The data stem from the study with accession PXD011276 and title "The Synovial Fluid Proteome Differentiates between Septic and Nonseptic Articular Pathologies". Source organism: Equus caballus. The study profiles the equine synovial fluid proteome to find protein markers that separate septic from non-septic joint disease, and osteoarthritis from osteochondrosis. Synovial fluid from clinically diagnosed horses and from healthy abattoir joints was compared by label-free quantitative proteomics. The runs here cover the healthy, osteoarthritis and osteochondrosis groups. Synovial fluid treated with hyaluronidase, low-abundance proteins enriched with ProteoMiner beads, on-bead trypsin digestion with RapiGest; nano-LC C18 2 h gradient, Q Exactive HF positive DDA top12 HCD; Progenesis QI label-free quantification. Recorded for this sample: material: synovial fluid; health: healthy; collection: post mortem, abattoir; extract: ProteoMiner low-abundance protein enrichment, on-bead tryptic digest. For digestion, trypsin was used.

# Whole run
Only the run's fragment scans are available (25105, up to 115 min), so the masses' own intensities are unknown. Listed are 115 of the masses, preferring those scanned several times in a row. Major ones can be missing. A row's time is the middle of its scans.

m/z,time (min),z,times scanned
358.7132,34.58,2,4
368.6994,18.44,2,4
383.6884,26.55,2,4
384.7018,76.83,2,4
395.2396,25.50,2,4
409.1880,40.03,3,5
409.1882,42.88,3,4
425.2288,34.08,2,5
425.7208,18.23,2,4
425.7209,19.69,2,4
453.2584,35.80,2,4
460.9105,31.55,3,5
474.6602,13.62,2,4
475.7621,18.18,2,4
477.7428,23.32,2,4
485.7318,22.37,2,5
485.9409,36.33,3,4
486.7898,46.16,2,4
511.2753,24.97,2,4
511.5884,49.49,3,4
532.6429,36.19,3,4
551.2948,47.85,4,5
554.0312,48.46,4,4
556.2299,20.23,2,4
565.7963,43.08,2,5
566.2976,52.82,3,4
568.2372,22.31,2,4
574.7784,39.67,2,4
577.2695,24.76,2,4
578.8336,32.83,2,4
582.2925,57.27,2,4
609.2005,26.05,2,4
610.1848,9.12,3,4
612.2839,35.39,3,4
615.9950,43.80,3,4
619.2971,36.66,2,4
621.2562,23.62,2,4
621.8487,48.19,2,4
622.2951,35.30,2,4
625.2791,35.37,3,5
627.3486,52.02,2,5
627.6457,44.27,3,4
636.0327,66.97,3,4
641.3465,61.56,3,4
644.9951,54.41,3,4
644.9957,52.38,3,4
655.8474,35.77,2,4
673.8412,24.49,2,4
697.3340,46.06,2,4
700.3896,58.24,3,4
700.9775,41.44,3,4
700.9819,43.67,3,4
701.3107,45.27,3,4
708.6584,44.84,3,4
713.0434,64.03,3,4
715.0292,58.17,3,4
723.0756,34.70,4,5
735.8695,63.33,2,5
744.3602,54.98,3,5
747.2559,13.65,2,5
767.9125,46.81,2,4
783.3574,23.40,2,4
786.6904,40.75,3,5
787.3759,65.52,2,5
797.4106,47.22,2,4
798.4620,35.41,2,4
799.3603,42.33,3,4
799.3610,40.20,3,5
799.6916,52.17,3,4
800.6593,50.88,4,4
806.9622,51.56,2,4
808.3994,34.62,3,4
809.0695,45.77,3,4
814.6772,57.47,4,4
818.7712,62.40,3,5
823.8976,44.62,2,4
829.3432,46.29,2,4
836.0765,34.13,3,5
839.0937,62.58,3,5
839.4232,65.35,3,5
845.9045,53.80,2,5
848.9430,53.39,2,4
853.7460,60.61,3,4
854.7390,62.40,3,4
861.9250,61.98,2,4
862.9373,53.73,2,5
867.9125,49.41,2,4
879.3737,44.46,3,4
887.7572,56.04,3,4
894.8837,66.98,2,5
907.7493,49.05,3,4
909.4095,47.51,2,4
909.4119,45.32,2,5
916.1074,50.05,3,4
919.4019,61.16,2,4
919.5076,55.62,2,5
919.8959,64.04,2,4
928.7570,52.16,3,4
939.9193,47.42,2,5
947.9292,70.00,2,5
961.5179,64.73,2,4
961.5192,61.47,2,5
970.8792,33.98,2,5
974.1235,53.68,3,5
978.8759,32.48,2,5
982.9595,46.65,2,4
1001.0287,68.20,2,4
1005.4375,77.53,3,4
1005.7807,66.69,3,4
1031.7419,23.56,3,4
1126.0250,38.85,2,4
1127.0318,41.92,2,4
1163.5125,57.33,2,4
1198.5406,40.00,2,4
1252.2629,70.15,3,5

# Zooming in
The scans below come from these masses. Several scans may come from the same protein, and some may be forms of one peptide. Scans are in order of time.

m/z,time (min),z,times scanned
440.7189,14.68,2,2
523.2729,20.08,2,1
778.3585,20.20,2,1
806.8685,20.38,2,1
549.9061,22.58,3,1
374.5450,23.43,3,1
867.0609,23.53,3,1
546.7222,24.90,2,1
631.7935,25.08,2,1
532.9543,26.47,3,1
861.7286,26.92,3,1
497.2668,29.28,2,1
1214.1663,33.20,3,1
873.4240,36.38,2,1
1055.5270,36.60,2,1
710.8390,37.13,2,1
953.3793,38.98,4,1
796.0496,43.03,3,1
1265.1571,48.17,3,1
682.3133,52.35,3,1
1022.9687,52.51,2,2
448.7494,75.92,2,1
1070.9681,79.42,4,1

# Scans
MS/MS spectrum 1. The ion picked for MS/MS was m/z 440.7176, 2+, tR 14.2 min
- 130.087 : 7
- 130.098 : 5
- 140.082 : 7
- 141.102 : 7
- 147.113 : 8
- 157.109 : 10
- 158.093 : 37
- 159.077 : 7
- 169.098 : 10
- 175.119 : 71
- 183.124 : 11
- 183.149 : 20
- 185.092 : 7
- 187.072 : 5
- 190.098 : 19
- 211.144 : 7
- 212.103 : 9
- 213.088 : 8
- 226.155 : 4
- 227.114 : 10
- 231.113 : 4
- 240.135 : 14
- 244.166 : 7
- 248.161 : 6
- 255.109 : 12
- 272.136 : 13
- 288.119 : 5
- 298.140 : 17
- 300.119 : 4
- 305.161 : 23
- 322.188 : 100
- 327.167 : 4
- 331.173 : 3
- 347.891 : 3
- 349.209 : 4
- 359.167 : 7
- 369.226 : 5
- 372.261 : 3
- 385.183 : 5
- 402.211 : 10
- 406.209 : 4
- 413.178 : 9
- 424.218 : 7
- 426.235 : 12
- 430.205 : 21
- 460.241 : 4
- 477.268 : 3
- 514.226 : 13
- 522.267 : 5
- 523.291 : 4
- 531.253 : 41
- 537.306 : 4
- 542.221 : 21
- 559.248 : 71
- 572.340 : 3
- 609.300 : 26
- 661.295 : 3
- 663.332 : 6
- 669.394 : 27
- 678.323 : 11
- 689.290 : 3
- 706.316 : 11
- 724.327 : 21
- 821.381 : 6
Annotation: y2 = 322.188 | b5 = 559.248 | y1 = 175.119 | a5 = 531.253 | y1-NH3 = 158.093 | y5 = 609.300 | y2-NH3 = 305.161 | b5-NH3 = 542.221 | y6 = 724.327 | b4 = 430.205 | b2 = 272.136 | b2-NH3 = 255.109 | a6 = 678.323 | b6 = 706.316 | a4 = 402.211 | y1-H2O = 157.109 | b4-NH3 = 413.178 | b3 = 359.167 | SA internal = 159.077 | y4 = 522.267 | SAE internal = 288.119 | a3 = 331.173 | b6-NH3 = 689.290
Best hit: RDSAEFR (confidence 99%)
Source protein: Complement factor H (CFH, F7E3H8)

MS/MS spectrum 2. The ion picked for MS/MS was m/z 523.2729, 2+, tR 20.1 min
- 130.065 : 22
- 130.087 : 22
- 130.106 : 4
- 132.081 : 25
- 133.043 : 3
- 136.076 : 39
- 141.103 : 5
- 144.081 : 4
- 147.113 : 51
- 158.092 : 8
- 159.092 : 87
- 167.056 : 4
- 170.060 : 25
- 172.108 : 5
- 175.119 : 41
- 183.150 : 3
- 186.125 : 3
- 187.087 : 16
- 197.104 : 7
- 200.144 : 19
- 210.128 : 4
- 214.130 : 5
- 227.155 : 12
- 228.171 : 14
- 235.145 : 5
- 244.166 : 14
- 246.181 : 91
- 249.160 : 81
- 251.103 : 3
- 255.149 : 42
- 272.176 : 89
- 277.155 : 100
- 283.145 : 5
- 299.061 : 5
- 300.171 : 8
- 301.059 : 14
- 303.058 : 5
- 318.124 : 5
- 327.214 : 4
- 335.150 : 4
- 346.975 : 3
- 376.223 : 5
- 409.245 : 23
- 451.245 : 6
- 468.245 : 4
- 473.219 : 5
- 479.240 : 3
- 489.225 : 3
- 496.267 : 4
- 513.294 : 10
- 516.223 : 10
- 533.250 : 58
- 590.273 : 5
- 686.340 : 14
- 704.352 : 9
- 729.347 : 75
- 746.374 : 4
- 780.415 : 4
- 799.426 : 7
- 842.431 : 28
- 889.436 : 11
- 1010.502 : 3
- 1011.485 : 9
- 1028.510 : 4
Annotation: a2 = 272.176 | imm. W = 159.092 | y6-NH3 = 729.347 | y4 = 533.250 | y1 = 175.119 | y7-NH3 = 842.431 | b4 = 513.294 | y4-NH3 = 516.223 | y1-NH3 = 158.092 | b2 = 300.171 | y2-NH3 = 318.124 | y2 = 335.150 | b4-NH3 = 496.267 | y6 = 746.374 | IGR internal = 327.214 | imm. C(cam) = 133.043
Best hit: WIGRPTC(+57.02)R (confidence 99%)
Source protein: Complement factor H (CFH, F7E3H8)

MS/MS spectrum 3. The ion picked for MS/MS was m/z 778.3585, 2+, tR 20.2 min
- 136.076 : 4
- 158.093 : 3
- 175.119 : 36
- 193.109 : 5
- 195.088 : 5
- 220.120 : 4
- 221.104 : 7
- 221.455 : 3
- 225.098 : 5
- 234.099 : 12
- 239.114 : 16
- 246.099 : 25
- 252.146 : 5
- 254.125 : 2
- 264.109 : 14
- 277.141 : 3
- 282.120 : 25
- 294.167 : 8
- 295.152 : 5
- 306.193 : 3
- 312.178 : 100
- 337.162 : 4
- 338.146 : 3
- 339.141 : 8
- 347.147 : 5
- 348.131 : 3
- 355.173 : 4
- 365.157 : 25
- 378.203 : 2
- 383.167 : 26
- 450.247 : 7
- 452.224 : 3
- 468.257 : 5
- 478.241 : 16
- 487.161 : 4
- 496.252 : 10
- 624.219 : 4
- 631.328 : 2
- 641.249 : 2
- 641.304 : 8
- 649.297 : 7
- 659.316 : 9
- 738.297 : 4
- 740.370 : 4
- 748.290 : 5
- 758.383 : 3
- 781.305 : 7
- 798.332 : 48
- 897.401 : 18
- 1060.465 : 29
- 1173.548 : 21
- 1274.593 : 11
Annotation: y2 = 312.178 | y6 = 798.332 | y1 = 175.119 | y8 = 1060.465 | b4 = 383.167 | b3 = 282.120 | b4-H2O = 365.157 | y9 = 1173.548 | y7 = 897.401 | HT internal = 239.114 | b5-H2O = 478.241 | b3-H2O = 264.109 | y10 = 1274.593 | b5 = 496.252 | b6 = 659.316 | b6-H2O = 641.304 | y2-H2O = 294.167 | y6-NH3 = 781.305 | HT-H2O internal = 221.104 | SH internal = 225.098 | y2-NH3 = 295.152 | a5 = 468.257 | b7-H2O = 740.370 | PNC(+57.02)DH internal = 624.219 | a4 = 355.173 | PNC(+57.02)D internal = 487.161 | imm. Y = 136.076 | b7 = 758.383 | y1-NH3 = 158.093 | TLY internal = 378.203 | a3 = 254.125
Best hit: GSHTLYVPNC(+57.02)DHR (confidence 99%)
Source protein: Insulin-like growth factor-binding protein 6 (IGFBP6, A0A9L0RQ35)

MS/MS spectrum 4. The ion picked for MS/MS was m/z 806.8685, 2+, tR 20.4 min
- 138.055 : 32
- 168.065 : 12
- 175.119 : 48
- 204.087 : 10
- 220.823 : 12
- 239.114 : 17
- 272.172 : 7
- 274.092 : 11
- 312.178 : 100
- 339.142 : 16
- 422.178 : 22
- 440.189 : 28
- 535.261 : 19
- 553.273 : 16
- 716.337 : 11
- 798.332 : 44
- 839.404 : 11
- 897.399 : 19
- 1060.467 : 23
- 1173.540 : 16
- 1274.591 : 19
Against scan 3, this peptide measures about 57.02 Da heavier. Recurring here: that scan's y1, y2, y6, y7, y8, y9 and y10. Moved by the same mass: that scan's b3 to 339.142, b4 to 440.189, b5 to 553.273, b6 to 716.337.
Annotation: y2 = 312.178 | y1 = 175.119 | y6 = 798.332 | b4 = 440.189 | y8 = 1060.467 | b4-H2O = 422.178 | y10 = 1274.591 | b5-H2O = 535.261 | y7 = 897.399 | HT internal = 239.114 | b3 = 339.142 | y9 = 1173.540 | b5 = 553.273 | b6 = 716.337
Best hit: (+57.02)-GSHTLYVPNC(+57.02)DHR (confidence 65%); else GSH(+57.02)TLYVPNC(+57.02)DHR (confidence 10%)
Source protein: Insulin-like growth factor-binding protein 6 (IGFBP6, A0A9L0RQ35), if the peptide is right

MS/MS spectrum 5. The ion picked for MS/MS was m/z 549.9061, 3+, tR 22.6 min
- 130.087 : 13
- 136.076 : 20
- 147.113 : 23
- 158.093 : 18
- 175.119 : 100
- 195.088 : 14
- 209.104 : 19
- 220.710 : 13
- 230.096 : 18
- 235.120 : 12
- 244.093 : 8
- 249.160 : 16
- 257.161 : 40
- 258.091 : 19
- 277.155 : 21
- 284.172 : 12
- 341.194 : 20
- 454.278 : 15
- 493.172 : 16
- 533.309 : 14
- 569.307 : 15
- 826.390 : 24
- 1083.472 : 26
Annotation: y9 = 1083.472 | y7 = 826.390 | y1 = 147.113 | y3 = 341.194 | y4 = 454.278 | y5 = 569.307 | y1-NH3 = 130.087 | y2 = 284.172
Best hit: (+42.01)-ANEAHPC(+57.02)PC(+57.02)DIGHK (confidence 99%)
Source protein: Carboxymethylenebutenolidase homolog (CMBL, F6UL42)

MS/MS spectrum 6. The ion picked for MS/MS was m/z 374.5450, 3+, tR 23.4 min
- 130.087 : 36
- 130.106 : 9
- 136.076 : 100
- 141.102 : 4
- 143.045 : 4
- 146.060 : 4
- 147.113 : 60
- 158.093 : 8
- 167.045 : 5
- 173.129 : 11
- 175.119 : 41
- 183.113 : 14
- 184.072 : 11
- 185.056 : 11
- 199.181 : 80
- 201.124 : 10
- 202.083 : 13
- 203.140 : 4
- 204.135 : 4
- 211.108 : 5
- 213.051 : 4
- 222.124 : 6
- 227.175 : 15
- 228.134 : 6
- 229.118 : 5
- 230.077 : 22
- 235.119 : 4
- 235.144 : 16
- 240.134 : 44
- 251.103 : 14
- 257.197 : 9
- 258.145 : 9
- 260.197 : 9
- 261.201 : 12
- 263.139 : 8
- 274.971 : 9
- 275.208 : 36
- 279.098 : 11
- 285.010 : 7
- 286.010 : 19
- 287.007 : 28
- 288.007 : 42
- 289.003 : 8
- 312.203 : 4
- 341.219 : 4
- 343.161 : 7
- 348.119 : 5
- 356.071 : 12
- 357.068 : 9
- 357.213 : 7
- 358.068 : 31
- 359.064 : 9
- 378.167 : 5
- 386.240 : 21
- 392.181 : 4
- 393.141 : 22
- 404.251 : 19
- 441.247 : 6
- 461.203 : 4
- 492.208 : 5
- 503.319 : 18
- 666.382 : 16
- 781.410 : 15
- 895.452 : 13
Annotation: imm. Y = 136.076 | a2 = 199.181 | y1 = 147.113 | EK-H2O internal = 240.134 | y1-NH3 = 130.087 | y2 = 275.208 | NDY internal = 393.141 | ND internal = 230.077 | y3-H2O = 386.240 | y3 = 404.251 | y4 = 503.319 | y5 = 666.382 | YV-CO internal = 235.144 | y6 = 781.410 | b2 = 227.175 | DY-CO internal = 251.103 | y7 = 895.452 | ND-CO internal = 202.083 | DY internal = 279.098 | VE-CO internal = 201.124 | y2-H2O = 257.197 | EK internal = 258.145 | YV internal = 263.139 | IND internal = 343.161 | VEK internal = 357.213 | IN internal = 228.134 | VE internal = 229.118 | VE-H2O internal = 211.108 | NDYV internal = 492.208 | DYV internal = 378.167 | YVE internal = 392.181 | b3 = 341.219
Best hit: LINDYVEKK (confidence 99%)
Source protein: Serpin family A member 3 (SERPINA3, F6ZLR1)

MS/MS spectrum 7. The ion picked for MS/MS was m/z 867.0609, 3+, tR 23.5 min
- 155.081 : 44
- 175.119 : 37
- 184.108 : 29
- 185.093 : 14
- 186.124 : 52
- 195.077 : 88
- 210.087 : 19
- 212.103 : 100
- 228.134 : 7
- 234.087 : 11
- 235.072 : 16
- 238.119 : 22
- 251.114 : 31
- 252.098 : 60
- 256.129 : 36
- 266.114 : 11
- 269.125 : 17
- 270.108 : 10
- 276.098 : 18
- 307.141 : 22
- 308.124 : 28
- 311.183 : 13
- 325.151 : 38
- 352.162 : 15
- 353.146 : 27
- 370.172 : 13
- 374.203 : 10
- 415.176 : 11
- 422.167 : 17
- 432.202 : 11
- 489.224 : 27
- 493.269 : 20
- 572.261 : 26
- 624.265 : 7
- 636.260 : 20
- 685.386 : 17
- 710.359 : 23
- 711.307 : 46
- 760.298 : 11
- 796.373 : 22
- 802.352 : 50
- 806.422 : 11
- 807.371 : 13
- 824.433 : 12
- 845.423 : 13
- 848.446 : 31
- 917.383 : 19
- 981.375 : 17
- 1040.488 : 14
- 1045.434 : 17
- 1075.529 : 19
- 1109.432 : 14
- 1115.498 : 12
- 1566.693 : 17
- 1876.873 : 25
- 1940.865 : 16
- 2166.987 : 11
Annotation: b2 = 212.103 | b2-NH3 = 195.077 | b3-NH3 = 252.098 | y7-CH4SO = 802.352 | PG internal = 155.081 | y1 = 175.119 | PGT internal = 256.129 | b3-H2O = 251.114 | a2 = 184.108 | y4 = 489.224 | b4-NH3 = 353.146 | y5-CH4SO = 572.261 | y18-CH4SO = 1876.873 | PGT-H2O internal = 238.119 | y5 = 636.260 | y8-CH4SO = 917.383 | b3 = 269.125 | y8 = 981.375 | y9-CH4SO = 1045.434 | y15-CH4SO = 1566.693 | y18 = 1940.865 | b4-H2O = 352.162 | y9 = 1109.432 | PGR internal = 311.183 | b4 = 370.172 | y21^2 = 1115.498 | y3-NH3 = 415.176 | y3 = 432.202 | y11-H2O^2 = 624.265 | VQ internal = 228.134
Best hit: NPGTSTTPGRPNPGGVQDTEM(+15.99)GPC(+57.02)R (confidence 90%)
Source protein: Insulin-like growth factor-binding protein 6 (IGFBP6, A0A9L0RQ35)

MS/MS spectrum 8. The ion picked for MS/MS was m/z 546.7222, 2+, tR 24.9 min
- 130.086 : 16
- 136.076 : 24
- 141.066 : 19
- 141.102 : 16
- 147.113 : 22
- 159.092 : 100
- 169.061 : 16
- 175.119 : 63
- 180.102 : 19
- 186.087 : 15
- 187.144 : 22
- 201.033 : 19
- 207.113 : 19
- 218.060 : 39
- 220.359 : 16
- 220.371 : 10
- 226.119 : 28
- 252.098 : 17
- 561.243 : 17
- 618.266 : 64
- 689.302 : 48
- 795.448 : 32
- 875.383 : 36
Annotation: imm. W = 159.092 | y5 = 618.266 | y1 = 175.119 | y6 = 689.302 | b2 = 218.060 | y7 = 875.383 | AGP internal = 226.119 | y4 = 561.243
Best hit: GC(+57.02)WAGPC(+57.02)ER (confidence 99%)
Source protein: ADAM metallopeptidase with thrombospondin type 1 motif 13 (ADAMTS13, A0A9L0SAN3)

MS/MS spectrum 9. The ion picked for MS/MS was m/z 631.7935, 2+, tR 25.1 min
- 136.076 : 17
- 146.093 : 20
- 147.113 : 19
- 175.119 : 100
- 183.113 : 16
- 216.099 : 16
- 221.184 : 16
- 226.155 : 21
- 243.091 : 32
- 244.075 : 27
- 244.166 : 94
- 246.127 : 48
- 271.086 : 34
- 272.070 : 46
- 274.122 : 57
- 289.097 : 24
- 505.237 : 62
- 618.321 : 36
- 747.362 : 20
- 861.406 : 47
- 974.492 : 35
Annotation: y1 = 175.119 | y5 = 505.237 | C(+57.02)I internal = 274.122 | C(+57.02)I-CO internal = 246.127 | y8 = 861.406 | b2-NH3 = 272.070 | y6 = 618.321 | y9 = 974.492 | b2-H2O = 271.086 | b2 = 289.097 | y7 = 747.362 | SAG internal = 216.099
Best hit: QC(+57.02)INEISAGDR (confidence 99%)
Source protein: Secretoglobin family 1A member 1 (LOC102150542, A0A3Q2HLK8)

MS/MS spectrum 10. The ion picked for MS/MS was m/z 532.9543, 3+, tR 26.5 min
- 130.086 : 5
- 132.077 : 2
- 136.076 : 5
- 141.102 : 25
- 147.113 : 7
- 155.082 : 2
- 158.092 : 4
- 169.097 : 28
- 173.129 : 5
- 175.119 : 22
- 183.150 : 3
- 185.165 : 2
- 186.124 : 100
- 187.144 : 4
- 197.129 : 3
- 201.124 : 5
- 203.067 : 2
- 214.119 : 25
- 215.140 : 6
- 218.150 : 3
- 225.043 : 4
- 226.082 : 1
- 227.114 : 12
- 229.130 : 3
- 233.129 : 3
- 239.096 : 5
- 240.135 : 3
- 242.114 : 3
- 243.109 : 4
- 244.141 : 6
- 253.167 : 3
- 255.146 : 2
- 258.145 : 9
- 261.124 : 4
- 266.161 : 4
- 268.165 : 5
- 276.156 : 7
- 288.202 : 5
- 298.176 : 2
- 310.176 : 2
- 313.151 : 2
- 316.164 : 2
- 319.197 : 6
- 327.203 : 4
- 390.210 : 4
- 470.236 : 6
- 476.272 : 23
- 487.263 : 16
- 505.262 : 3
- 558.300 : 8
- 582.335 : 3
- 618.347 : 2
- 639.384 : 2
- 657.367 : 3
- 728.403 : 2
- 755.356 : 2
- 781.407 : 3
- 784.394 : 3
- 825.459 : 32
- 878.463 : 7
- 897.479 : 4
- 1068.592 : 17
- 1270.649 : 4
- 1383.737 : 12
Annotation: a2 = 186.124 | y9 = 825.459 | PA internal = 169.097 | PA-CO internal = 141.102 | b2 = 214.119 | y1 = 175.119 | y11 = 1068.592 | y5 = 487.263 | y14 = 1383.737 | y6 = 558.300 | SR internal = 244.141 | y5-NH3 = 470.236 | LS internal = 201.124 | PAV internal = 268.165 | LS-CO internal = 173.129 | y1-NH3 = 158.092 | y4 = 390.210 | y13 = 1270.649 | b3 = 327.203 | y7 = 657.367 | y2-NH3 = 229.130 | PGS internal = 242.114 | SD internal = 203.067 | y8 = 728.403 | PG internal = 155.082 | APGS internal = 313.151 | b3-NH3 = 310.176 | y3-NH3 = 316.164
Best hit: NVLSDSRPAVAPGSAR (confidence 99%)
Source protein: Coronin (CORO1B, F7CVF5)

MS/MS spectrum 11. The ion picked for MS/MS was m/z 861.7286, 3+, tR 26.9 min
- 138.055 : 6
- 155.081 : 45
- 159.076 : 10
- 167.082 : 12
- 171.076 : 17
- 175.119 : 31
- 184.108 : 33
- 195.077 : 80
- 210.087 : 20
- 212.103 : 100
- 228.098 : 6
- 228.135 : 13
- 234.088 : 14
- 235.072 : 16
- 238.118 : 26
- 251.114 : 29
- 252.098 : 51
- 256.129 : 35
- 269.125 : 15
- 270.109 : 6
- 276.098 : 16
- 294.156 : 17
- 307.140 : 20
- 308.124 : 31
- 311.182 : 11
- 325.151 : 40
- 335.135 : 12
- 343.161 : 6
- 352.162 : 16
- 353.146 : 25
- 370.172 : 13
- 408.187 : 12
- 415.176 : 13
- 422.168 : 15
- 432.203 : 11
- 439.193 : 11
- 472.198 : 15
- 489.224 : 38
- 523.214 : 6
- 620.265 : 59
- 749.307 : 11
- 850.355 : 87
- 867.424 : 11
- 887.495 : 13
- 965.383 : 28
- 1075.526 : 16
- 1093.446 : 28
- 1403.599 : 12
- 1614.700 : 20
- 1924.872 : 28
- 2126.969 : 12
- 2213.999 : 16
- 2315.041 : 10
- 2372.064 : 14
Compared with scan 7, this peptide measures about 16.00 Da lighter. Recurring here: scan 7's b2, b3, b4, y1, y3 and y4. Moved by the same mass: scan 7's y5 to 620.265, y8 to 965.383, y9 to 1093.446, y18 to 1924.872.
Annotation: b2 = 212.103 | y7 = 850.355 | b2-NH3 = 195.077 | y5 = 620.265 | b3-NH3 = 252.098 | PG internal = 155.081 | y4 = 489.224 | PGT internal = 256.129 | a2 = 184.108 | y1 = 175.119 | b3-H2O = 251.114 | y8 = 965.383 | y9 = 1093.446 | y18 = 1924.872 | PGT-H2O internal = 238.118 | b4-NH3 = 353.146 | y15 = 1614.700 | b4-H2O = 352.162 | y21 = 2213.999 | b3 = 269.125 | y4-NH3 = 472.198 | y23 = 2372.064 | y3-NH3 = 415.176 | VQ internal = 228.135 | b4 = 370.172 | y13 = 1403.599 | y20 = 2126.969 | y6 = 749.307 | b5-H2O = 439.193 | y3 = 432.203 | PGR internal = 311.182 | y22 = 2315.041 | GT internal = 159.076 | VQD internal = 343.161
Best hit: NPGTSTTPGRPNPGGVQDTEMGPC(+57.02)R (confidence 99%)
Source protein: Insulin-like growth factor-binding protein 6 (IGFBP6, A0A9L0RQ35)

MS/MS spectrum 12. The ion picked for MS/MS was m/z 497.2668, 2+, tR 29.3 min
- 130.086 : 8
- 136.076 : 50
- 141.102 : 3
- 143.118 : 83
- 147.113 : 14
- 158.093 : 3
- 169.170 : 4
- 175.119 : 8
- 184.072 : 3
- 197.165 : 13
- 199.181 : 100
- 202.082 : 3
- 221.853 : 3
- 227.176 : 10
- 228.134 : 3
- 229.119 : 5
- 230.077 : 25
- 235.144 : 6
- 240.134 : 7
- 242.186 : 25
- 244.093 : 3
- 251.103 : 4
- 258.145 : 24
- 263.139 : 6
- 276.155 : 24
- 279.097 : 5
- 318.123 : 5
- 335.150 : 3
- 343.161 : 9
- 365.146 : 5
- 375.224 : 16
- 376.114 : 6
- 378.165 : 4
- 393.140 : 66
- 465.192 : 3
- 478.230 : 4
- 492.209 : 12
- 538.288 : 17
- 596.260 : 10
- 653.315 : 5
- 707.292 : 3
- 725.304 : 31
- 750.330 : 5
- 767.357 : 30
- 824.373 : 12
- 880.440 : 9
Against scan 6, the neutral mass is about 128.09 Da lighter. Shared peaks include that scan's b2 and y1. Shifted by that mass: that scan's y3 to 276.155 (y2 here), y4 to 375.224 (y3 here), y5 to 538.288 (y4 here), y6 to 653.315 (y5 here), y7 to 767.357 (y6 here).
Annotation: a2 = 199.181 | NDY internal = 393.140 | imm. Y = 136.076 | y6 = 767.357 | ND internal = 230.077 | y2 = 276.155 | y2-H2O = 258.145 | y4 = 538.288 | y3 = 375.224 | y1 = 147.113 | NDYV internal = 492.209 | b2 = 227.176 | y7 = 880.440 | IND internal = 343.161 | y1-NH3 = 130.086 | YV internal = 263.139 | YV-CO internal = 235.144 | y5 = 653.315 | y6-NH3 = 750.330 | VE internal = 229.119 | DY internal = 279.097 | DY-CO internal = 251.103 | DYV internal = 378.165 | IN internal = 228.134 | ND-CO internal = 202.082
Best hit: LINDYVEK (confidence 99%)
Source protein: Serpin family A member 3 (SERPINA3, F6ZLR1)

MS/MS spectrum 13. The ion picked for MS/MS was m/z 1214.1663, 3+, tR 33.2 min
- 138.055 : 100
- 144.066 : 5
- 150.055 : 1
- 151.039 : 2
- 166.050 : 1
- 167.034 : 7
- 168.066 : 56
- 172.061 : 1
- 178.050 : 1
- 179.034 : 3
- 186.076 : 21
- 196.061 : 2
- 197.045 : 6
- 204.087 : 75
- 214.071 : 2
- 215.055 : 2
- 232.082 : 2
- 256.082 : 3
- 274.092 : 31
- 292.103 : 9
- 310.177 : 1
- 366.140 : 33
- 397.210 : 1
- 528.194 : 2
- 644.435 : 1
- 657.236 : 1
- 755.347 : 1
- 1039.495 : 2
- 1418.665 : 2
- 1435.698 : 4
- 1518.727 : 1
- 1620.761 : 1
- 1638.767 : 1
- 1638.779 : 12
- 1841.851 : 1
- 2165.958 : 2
Annotation: ox HexNAc fragment = 138.055 | ox HexNAc = 204.087 | ox HexNAc-2H2O = 168.066 | ox HexHexNAc = 366.140 | ox NeuAc-H2O = 274.092 | ox HexNAc-H2O = 186.076 | Y1 = 1638.779 | ox NeuAc = 292.103 | ox HexNAc fragment = 144.066 | Y0 = 1435.698 | ox Hex2HexNAc = 528.194 | Y4 = 2165.958 | b9 = 1039.495 | Y2 = 1841.851 | y2 = 310.177 | ox HexHexNAcNeuAc = 657.236 | b6 = 755.347 | y3 = 397.210
Best hit: IEFNHNAN(+2204.77)VSYK (confidence 90%)
Source protein: Complement factor H (CFH, F7E3H8)

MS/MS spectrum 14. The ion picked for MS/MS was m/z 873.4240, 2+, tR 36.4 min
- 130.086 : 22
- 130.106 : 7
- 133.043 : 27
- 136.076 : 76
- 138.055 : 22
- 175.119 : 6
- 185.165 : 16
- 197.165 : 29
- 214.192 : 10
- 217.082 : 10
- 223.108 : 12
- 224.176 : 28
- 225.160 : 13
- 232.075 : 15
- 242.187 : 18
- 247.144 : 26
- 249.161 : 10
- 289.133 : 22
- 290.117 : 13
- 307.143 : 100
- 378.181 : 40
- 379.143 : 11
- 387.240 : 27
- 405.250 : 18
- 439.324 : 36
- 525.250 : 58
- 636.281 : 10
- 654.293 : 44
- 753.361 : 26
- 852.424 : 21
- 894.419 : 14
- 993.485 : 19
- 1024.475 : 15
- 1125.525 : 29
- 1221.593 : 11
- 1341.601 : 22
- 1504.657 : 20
Annotation: y2 = 307.143 | imm. Y = 136.076 | y4 = 525.250 | y5 = 654.293 | y3 = 378.181 | y10 = 1125.525 | b2-H2O = 224.176 | imm. C(cam) = 133.043 | b3-H2O = 387.240 | y6 = 753.361 | y12 = 1341.601 | y1-NH3 = 130.086 | y2-H2O = 289.133 | y7 = 852.424 | y13 = 1504.657 | b9 = 993.485 | b3 = 405.250 | b2 = 242.187 | y9 = 1024.475 | AC(+57.02) internal = 232.075 | b8 = 894.419 | y2-NH3 = 290.117 | b2-NH3 = 225.160 | FAC(+57.02) internal = 379.143 | b11 = 1221.593 | y5-H2O = 636.281 | SE internal = 217.082 | a2 = 214.192
Best hit: KLYSETGDVVEFAC(+57.02)K (confidence 99%)
Source protein: Complement factor H (CFH, F7E3H8)

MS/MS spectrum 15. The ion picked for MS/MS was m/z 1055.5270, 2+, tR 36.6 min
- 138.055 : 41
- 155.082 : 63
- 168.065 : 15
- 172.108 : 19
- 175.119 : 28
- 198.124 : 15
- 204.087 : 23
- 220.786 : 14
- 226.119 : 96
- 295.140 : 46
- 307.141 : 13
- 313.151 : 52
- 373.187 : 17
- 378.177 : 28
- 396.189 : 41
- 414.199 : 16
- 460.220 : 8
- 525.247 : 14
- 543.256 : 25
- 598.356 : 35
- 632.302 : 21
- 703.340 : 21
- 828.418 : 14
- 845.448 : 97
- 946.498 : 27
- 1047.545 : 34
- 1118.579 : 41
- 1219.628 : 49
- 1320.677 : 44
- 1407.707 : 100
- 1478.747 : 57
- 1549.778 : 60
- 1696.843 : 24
Annotation: y15 = 1407.707 | y9 = 845.448 | b3 = 226.119 | b2 = 155.082 | y17 = 1549.778 | y16 = 1478.747 | b4 = 313.151 | y13 = 1219.628 | b4-H2O = 295.140 | y14 = 1320.677 | y12 = 1118.579 | b5-H2O = 396.189 | y11 = 1047.545 | y1 = 175.119 | y10 = 946.498 | b6-H2O = 543.256 | y18 = 1696.843 | b7 = 632.302 | b8 = 703.340 | b5 = 414.199 | a3 = 198.124 | y9-NH3 = 828.418
Best hit: PGASTFAASTTATTPSGSLTGAR (confidence 99%)
Source protein: Coronin (CORO1B, F7CVF5)

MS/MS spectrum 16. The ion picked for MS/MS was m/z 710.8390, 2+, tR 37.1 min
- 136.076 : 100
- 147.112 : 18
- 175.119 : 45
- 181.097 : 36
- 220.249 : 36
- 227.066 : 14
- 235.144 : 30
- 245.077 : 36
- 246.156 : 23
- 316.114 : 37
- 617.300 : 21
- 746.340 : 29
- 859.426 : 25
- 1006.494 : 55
Annotation: y8 = 1006.494 | y1 = 175.119 | b3 = 316.114 | b2 = 245.077 | y6 = 746.340 | y7 = 859.426 | y5 = 617.300 | b2-H2O = 227.066
Best hit: EDAVFLENEAQR (confidence 99%)
Source protein: Protein 4.2 (EPB42, F6ZDW1)

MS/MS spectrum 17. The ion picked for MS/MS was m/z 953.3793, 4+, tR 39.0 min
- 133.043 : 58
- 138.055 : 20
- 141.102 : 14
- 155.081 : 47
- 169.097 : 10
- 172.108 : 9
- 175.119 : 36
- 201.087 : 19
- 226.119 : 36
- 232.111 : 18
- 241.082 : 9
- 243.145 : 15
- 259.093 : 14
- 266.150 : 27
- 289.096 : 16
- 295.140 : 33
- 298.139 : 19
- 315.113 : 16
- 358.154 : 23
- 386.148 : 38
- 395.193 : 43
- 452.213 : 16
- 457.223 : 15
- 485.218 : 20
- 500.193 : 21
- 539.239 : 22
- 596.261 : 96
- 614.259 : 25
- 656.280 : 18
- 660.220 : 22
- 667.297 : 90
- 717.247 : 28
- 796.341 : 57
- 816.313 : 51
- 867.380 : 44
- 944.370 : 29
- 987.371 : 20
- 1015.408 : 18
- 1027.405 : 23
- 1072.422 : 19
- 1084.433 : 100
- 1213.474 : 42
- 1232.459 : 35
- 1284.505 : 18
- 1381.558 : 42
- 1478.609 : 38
Annotation: y10 = 1084.433 | y5 = 596.261 | y6 = 667.297 | a1 = 133.043 | y7 = 796.341 | b8 = 816.313 | PG internal = 155.081 | y8 = 867.380 | PPAE internal = 395.193 | y13 = 1381.558 | y11 = 1213.474 | AGC(+57.02)P internal = 386.148 | y14 = 1478.609 | PGA internal = 226.119 | y1 = 175.119 | b12 = 1232.459 | b9 = 944.370 | b7 = 717.247 | PPA internal = 266.150 | PGAC(+57.02)VE internal = 614.259 | y9 = 1027.405 | y4 = 539.239 | b6 = 660.220 | PGC(+57.02)GQ internal = 500.193 | PGAC(+57.02)V internal = 485.218 | AE internal = 201.087 | b11 = 1072.422 | PAE internal = 298.139 | b10 = 1015.408 | y12 = 1284.505 | AGC(+57.02) internal = 289.096 | b3 = 315.113 | PPAEG internal = 452.213 | PA-CO internal = 141.102 | EE internal = 259.093 | PA internal = 169.097 | EE-H2O internal = 241.082
Best hit: C(+57.02)PGC(+57.02)GQGVQAGC(+57.02)PGAC(+57.02)VEEEDGGPPAEGC(+57.02)AEAGGC(+57.02)FR (confidence 99%)
Source protein: Insulin-like growth factor-binding protein 6 (IGFBP6, A0A9L0RQ35)

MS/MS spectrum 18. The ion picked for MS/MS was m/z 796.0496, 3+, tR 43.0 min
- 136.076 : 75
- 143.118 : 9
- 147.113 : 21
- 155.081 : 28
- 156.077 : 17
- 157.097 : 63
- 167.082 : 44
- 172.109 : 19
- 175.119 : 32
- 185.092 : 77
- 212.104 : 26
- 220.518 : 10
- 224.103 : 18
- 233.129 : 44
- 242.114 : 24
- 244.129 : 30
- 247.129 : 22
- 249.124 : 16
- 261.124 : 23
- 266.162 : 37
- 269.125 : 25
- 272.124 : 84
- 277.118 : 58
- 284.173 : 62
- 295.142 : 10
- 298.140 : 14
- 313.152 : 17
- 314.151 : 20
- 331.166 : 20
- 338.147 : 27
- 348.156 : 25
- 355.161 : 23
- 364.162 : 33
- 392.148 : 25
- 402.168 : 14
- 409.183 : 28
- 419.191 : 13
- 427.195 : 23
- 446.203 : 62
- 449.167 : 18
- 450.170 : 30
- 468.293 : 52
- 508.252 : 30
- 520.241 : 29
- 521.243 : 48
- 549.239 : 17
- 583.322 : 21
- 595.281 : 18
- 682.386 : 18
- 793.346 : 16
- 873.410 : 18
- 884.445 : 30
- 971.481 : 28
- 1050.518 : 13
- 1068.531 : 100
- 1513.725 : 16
Annotation: y10 = 1068.531 | PSS internal = 272.124 | imm. Y = 136.076 | PSFN internal = 446.203 | y2 = 284.173 | y4 = 468.293 | y2-H2O = 266.162 | y8 = 884.445 | b7-H2O = 508.252 | y9 = 971.481 | b6-H2O = 409.183 | b5-H2O = 338.147 | b3 = 212.104 | SPY internal = 348.156 | b4 = 269.125 | PGS internal = 242.114 | b6 = 427.195 | y1 = 147.113 | y5 = 583.322 | y6 = 682.386 | PGS-H2O internal = 224.103 | b10 = 873.410 | b8-H2O = 595.281 | PGSA internal = 313.152 | y14 = 1513.725 | y10-H2O = 1050.518
Best hit: GGPGSAVSPYPSFNPSSDVDALHK (confidence 99%)
Source protein: Annexin A1 (ANXA1, Q8HZM6)

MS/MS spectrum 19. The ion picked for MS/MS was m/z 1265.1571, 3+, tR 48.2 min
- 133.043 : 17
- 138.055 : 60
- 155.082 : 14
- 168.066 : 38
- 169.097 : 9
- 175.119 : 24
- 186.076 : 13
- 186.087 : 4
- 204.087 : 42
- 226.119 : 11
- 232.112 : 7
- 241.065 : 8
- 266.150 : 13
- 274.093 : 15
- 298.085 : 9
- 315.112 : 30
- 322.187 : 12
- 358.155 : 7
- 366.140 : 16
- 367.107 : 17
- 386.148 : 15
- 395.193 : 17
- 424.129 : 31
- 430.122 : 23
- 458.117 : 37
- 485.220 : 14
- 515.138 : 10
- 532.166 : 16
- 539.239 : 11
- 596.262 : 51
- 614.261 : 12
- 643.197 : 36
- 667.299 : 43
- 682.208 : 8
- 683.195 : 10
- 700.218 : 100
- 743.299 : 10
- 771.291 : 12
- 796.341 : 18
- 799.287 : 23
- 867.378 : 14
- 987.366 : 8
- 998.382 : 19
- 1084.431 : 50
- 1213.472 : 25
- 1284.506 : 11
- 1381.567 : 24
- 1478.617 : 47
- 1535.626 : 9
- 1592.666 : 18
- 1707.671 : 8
Compared with scan 17, the neutral mass is about 17.04 Da lighter. Shared peaks include that scan's y6, y7, y8, y10, y11, y12, y13 and y14. Shifted by that mass: that scan's b6 to 643.197, b7 to 700.218, b8 to 799.287, b10 to 998.382.
Annotation: b7 = 700.218 | y5 = 596.262 | y10 = 1084.431 | y14 = 1478.617 | y6 = 667.299 | b4 = 458.117 | b6 = 643.197 | PGC(+57.02) internal = 315.112 | y11 = 1213.472 | y1 = 175.119 | y13 = 1381.567 | a4 = 430.122 | b8 = 799.287 | b10 = 998.382 | y7 = 796.341 | y16 = 1592.666 | imm. C(cam) = 133.043 | PPAE internal = 395.193 | AGC(+57.02)P internal = 386.148 | PG internal = 155.082 | PGAC(+57.02)V internal = 485.220 | y8 = 867.378 | PPA internal = 266.150 | a8 = 771.291 | y2 = 322.187 | PGAC(+57.02)VE internal = 614.261 | y4 = 539.239 | y12 = 1284.506 | PGA internal = 226.119 | b5 = 515.138 | b7-NH3 = 683.195 | y15 = 1535.626 | b3 = 298.085 | PA internal = 169.097 | b7-H2O = 682.208 | b2 = 241.065 | y17 = 1707.671 | GQ internal = 186.087
Best hit: C(+39.99)PGC(+57.02)GQGVQAGC(+57.02)PGAC(+57.02)VEEEDGGPPAEGC(+57.02)AEAGGC(+57.02)FR (confidence 75%)
Source protein: Insulin-like growth factor-binding protein 6 (IGFBP6, A0A9L0RQ35), if the peptide is right

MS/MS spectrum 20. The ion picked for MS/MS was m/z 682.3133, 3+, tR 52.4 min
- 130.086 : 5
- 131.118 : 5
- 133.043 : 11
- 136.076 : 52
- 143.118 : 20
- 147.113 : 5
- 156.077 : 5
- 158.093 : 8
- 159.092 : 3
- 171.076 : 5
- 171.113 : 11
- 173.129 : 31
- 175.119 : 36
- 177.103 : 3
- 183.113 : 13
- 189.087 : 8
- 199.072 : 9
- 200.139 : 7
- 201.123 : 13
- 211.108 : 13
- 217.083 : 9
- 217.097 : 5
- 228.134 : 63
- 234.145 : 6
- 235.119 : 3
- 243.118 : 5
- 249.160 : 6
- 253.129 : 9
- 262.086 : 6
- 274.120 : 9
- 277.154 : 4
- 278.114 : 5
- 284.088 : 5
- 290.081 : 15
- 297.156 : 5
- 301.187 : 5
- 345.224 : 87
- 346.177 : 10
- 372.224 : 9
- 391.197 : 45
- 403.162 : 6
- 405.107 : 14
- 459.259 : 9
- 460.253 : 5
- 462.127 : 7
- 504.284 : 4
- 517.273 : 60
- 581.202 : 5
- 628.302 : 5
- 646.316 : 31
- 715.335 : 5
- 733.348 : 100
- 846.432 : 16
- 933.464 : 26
Annotation: y7 = 733.348 | y3 = 345.224 | b2 = 228.134 | y5 = 517.273 | imm. Y = 136.076 | b3 = 391.197 | y1 = 175.119 | y6 = 646.316 | SL-CO internal = 173.129 | y9 = 933.464 | GI-CO internal = 143.118 | y8 = 846.432 | C(+57.02)E internal = 290.081 | C(+57.02)ED internal = 405.107 | SL internal = 201.123 | SL-H2O internal = 183.113 | b2-NH3 = 211.108 | imm. C(cam) = 133.043 | GI internal = 171.113 | IC(+57.02) internal = 274.120 | SE internal = 217.083 | SE-H2O internal = 199.072 | y1-NH3 = 158.093 | SE-CO internal = 189.087 | C(+57.02)EDG internal = 462.127 | a2 = 200.139 | YI-CO internal = 249.160 | IC(+57.02)E internal = 403.162 | C(+57.02)E-CO internal = 262.086 | y7-H2O = 715.335 | NY internal = 278.114 | y4 = 460.253 | y6-H2O = 628.302 | b4 = 504.284 | YI internal = 277.154
Best hit: LNYIC(+57.02)EDGFSLSEGDGIR (confidence 99%)
Source protein: Complement factor H (CFH, F7E3H8)

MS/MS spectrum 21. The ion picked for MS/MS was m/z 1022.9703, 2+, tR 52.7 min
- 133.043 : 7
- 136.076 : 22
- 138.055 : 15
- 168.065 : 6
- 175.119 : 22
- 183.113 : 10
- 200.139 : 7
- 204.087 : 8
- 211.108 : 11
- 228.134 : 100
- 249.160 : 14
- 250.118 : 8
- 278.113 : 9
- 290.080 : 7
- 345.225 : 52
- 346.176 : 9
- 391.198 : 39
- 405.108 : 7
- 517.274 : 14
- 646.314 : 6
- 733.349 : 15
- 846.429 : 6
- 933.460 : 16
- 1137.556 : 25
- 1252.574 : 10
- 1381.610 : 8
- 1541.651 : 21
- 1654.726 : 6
The same neutral mass as scan 20, in a different charge state and at about the same time. Recurring here: scan 20's b3, y1, y3, y5, y6, y7, y8 and y9.
Annotation: b2 = 228.134 | y3 = 345.225 | b3 = 391.198 | y11 = 1137.556 | imm. Y = 136.076 | y1 = 175.119 | y14 = 1541.651 | y9 = 933.460 | y7 = 733.349 | y5 = 517.274 | b2-NH3 = 211.108 | y12 = 1252.574 | NY internal = 278.113 | NY-CO internal = 250.118 | y13 = 1381.610 | C(+57.02)E internal = 290.080 | a2 = 200.139 | imm. C(cam) = 133.043 | C(+57.02)ED internal = 405.108 | y6 = 646.314 | y8 = 846.429 | y15 = 1654.726
Best hit: LNYIC(+57.02)EDGFSLSEGDGIR (confidence 99%)
Source protein: Complement factor H (CFH, F7E3H8)

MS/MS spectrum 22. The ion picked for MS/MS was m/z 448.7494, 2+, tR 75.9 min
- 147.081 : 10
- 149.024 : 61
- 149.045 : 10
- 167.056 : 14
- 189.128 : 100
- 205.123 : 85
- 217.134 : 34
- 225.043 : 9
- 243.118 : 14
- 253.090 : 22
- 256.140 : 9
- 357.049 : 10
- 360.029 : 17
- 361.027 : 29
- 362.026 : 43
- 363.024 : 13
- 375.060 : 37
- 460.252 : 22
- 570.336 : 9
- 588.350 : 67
Annotation: -
Best hit: unassigned

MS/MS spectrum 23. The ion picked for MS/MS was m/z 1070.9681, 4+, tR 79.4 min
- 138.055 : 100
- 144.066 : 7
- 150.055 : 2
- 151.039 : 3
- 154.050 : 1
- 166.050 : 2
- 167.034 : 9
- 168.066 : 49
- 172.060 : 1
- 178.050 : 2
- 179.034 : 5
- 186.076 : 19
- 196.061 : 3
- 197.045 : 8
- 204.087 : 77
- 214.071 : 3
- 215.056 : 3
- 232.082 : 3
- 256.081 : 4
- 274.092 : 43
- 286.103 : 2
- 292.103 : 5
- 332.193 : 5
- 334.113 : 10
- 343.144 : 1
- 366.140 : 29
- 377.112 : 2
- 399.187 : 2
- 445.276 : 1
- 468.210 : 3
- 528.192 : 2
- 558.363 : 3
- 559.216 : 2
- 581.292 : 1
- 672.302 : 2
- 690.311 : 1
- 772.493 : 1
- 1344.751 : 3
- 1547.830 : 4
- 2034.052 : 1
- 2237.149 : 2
Annotation: ox HexNAc fragment = 138.055 | ox HexNAc = 204.087 | ox HexNAc-2H2O = 168.066 | ox NeuAc-H2O = 274.092 | ox HexHexNAc = 366.140 | ox HexNAc-H2O = 186.076 | ox HexNAc fragment = 144.066 | ox NeuAc = 292.103 | y3 = 332.193 | y12 = 1344.751 | y5 = 558.363 | b3 = 377.112 | Y1 = 2237.149 | b6-H2O = 672.302 | b5-H2O = 559.216 | ox Hex2HexNAc = 528.192 | y4 = 445.276 | b6 = 690.311 | Y0 = 2034.052 | y7 = 772.493
Best hit: TDC(+57.02)LSLPVFN(+2245.80)DTILIGQK picked at isotope +1 (confidence 90%)
Source protein: Complement factor H (CFH, F7E3H8)

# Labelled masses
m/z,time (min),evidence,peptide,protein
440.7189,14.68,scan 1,RDSAEFR,CFH
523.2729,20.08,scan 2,WIGRPTC(+57.02)R,CFH
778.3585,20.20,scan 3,GSHTLYVPNC(+57.02)DHR,IGFBP6
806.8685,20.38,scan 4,(+57.02)-GSHTLYVPNC(+57.02)DHR (uncertain),"IGFBP6, if the peptide is right"
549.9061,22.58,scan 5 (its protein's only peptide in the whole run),(+42.01)-ANEAHPC(+57.02)PC(+57.02)DIGHK,CMBL (rests on one peptide)
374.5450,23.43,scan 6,LINDYVEKK,SERPINA3
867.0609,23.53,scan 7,NPGTSTTPGRPNPGGVQDTEM(+15.99)GPC(+57.02)R,IGFBP6
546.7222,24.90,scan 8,GC(+57.02)WAGPC(+57.02)ER,ADAMTS13
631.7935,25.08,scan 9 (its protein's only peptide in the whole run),QC(+57.02)INEISAGDR,Secretoglobin family 1A member 1 (A0A3Q2HLK8) (rests on one peptide)
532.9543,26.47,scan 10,NVLSDSRPAVAPGSAR,CORO1B
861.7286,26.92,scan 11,NPGTSTTPGRPNPGGVQDTEMGPC(+57.02)R,IGFBP6
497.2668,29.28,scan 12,LINDYVEK,SERPINA3
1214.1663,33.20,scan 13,IEFNHNAN(+2204.77)VSYK,CFH
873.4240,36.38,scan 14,KLYSETGDVVEFAC(+57.02)K,CFH
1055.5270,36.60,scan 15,PGASTFAASTTATTPSGSLTGAR,CORO1B
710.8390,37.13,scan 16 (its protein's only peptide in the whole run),EDAVFLENEAQR,EPB42 (rests on one peptide)
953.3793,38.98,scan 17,C(+57.02)PGC(+57.02)GQGVQAGC(+57.02)PGAC(+57.02)VEEEDGGPPAEGC(+57.02)AEAGGC(+57.02)FR,IGFBP6
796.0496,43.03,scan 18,GGPGSAVSPYPSFNPSSDVDALHK,ANXA1
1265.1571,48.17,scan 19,C(+39.99)PGC(+57.02)GQGVQAGC(+57.02)PGAC(+57.02)VEEEDGGPPAEGC(+57.02)AEAGGC(+57.02)FR (uncertain),"IGFBP6, if the peptide is right"
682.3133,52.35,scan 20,LNYIC(+57.02)EDGFSLSEGDGIR,CFH
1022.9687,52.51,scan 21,LNYIC(+57.02)EDGFSLSEGDGIR,CFH
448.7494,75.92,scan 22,unassigned,-
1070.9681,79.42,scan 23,TDC(+57.02)LSLPVFN(+2245.80)DTILIGQK picked at isotope +1,CFH

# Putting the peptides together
- Scans 1, 2, 13, 14, 20, 21 and 23: 6 peptides of Complement factor H (CFH, F7E3H8). These scans cover residues 777-788, 911-928, 1001-1018, 1051-1058, 1143-1157 and 1164-1170 of its 1192 residues.
- Scans 3, 7, 11 and 17: 3 peptides of Insulin-like growth factor-binding protein 6 (IGFBP6, A0A9L0RQ35). These scans cover residues 58-94, 167-191 and 208-220 of its 267 residues. Scans 4 and 19 may belong here too.
- Scans 6 and 12: 2 peptides of Serpin family A member 3 (SERPINA3, F6ZLR1). These scans cover residues 229-237 of its 474 residues.
- Scans 10 and 15: 2 peptides of Coronin (CORO1B, F7CVF5). These scans cover residues 389-427 of its 468 residues.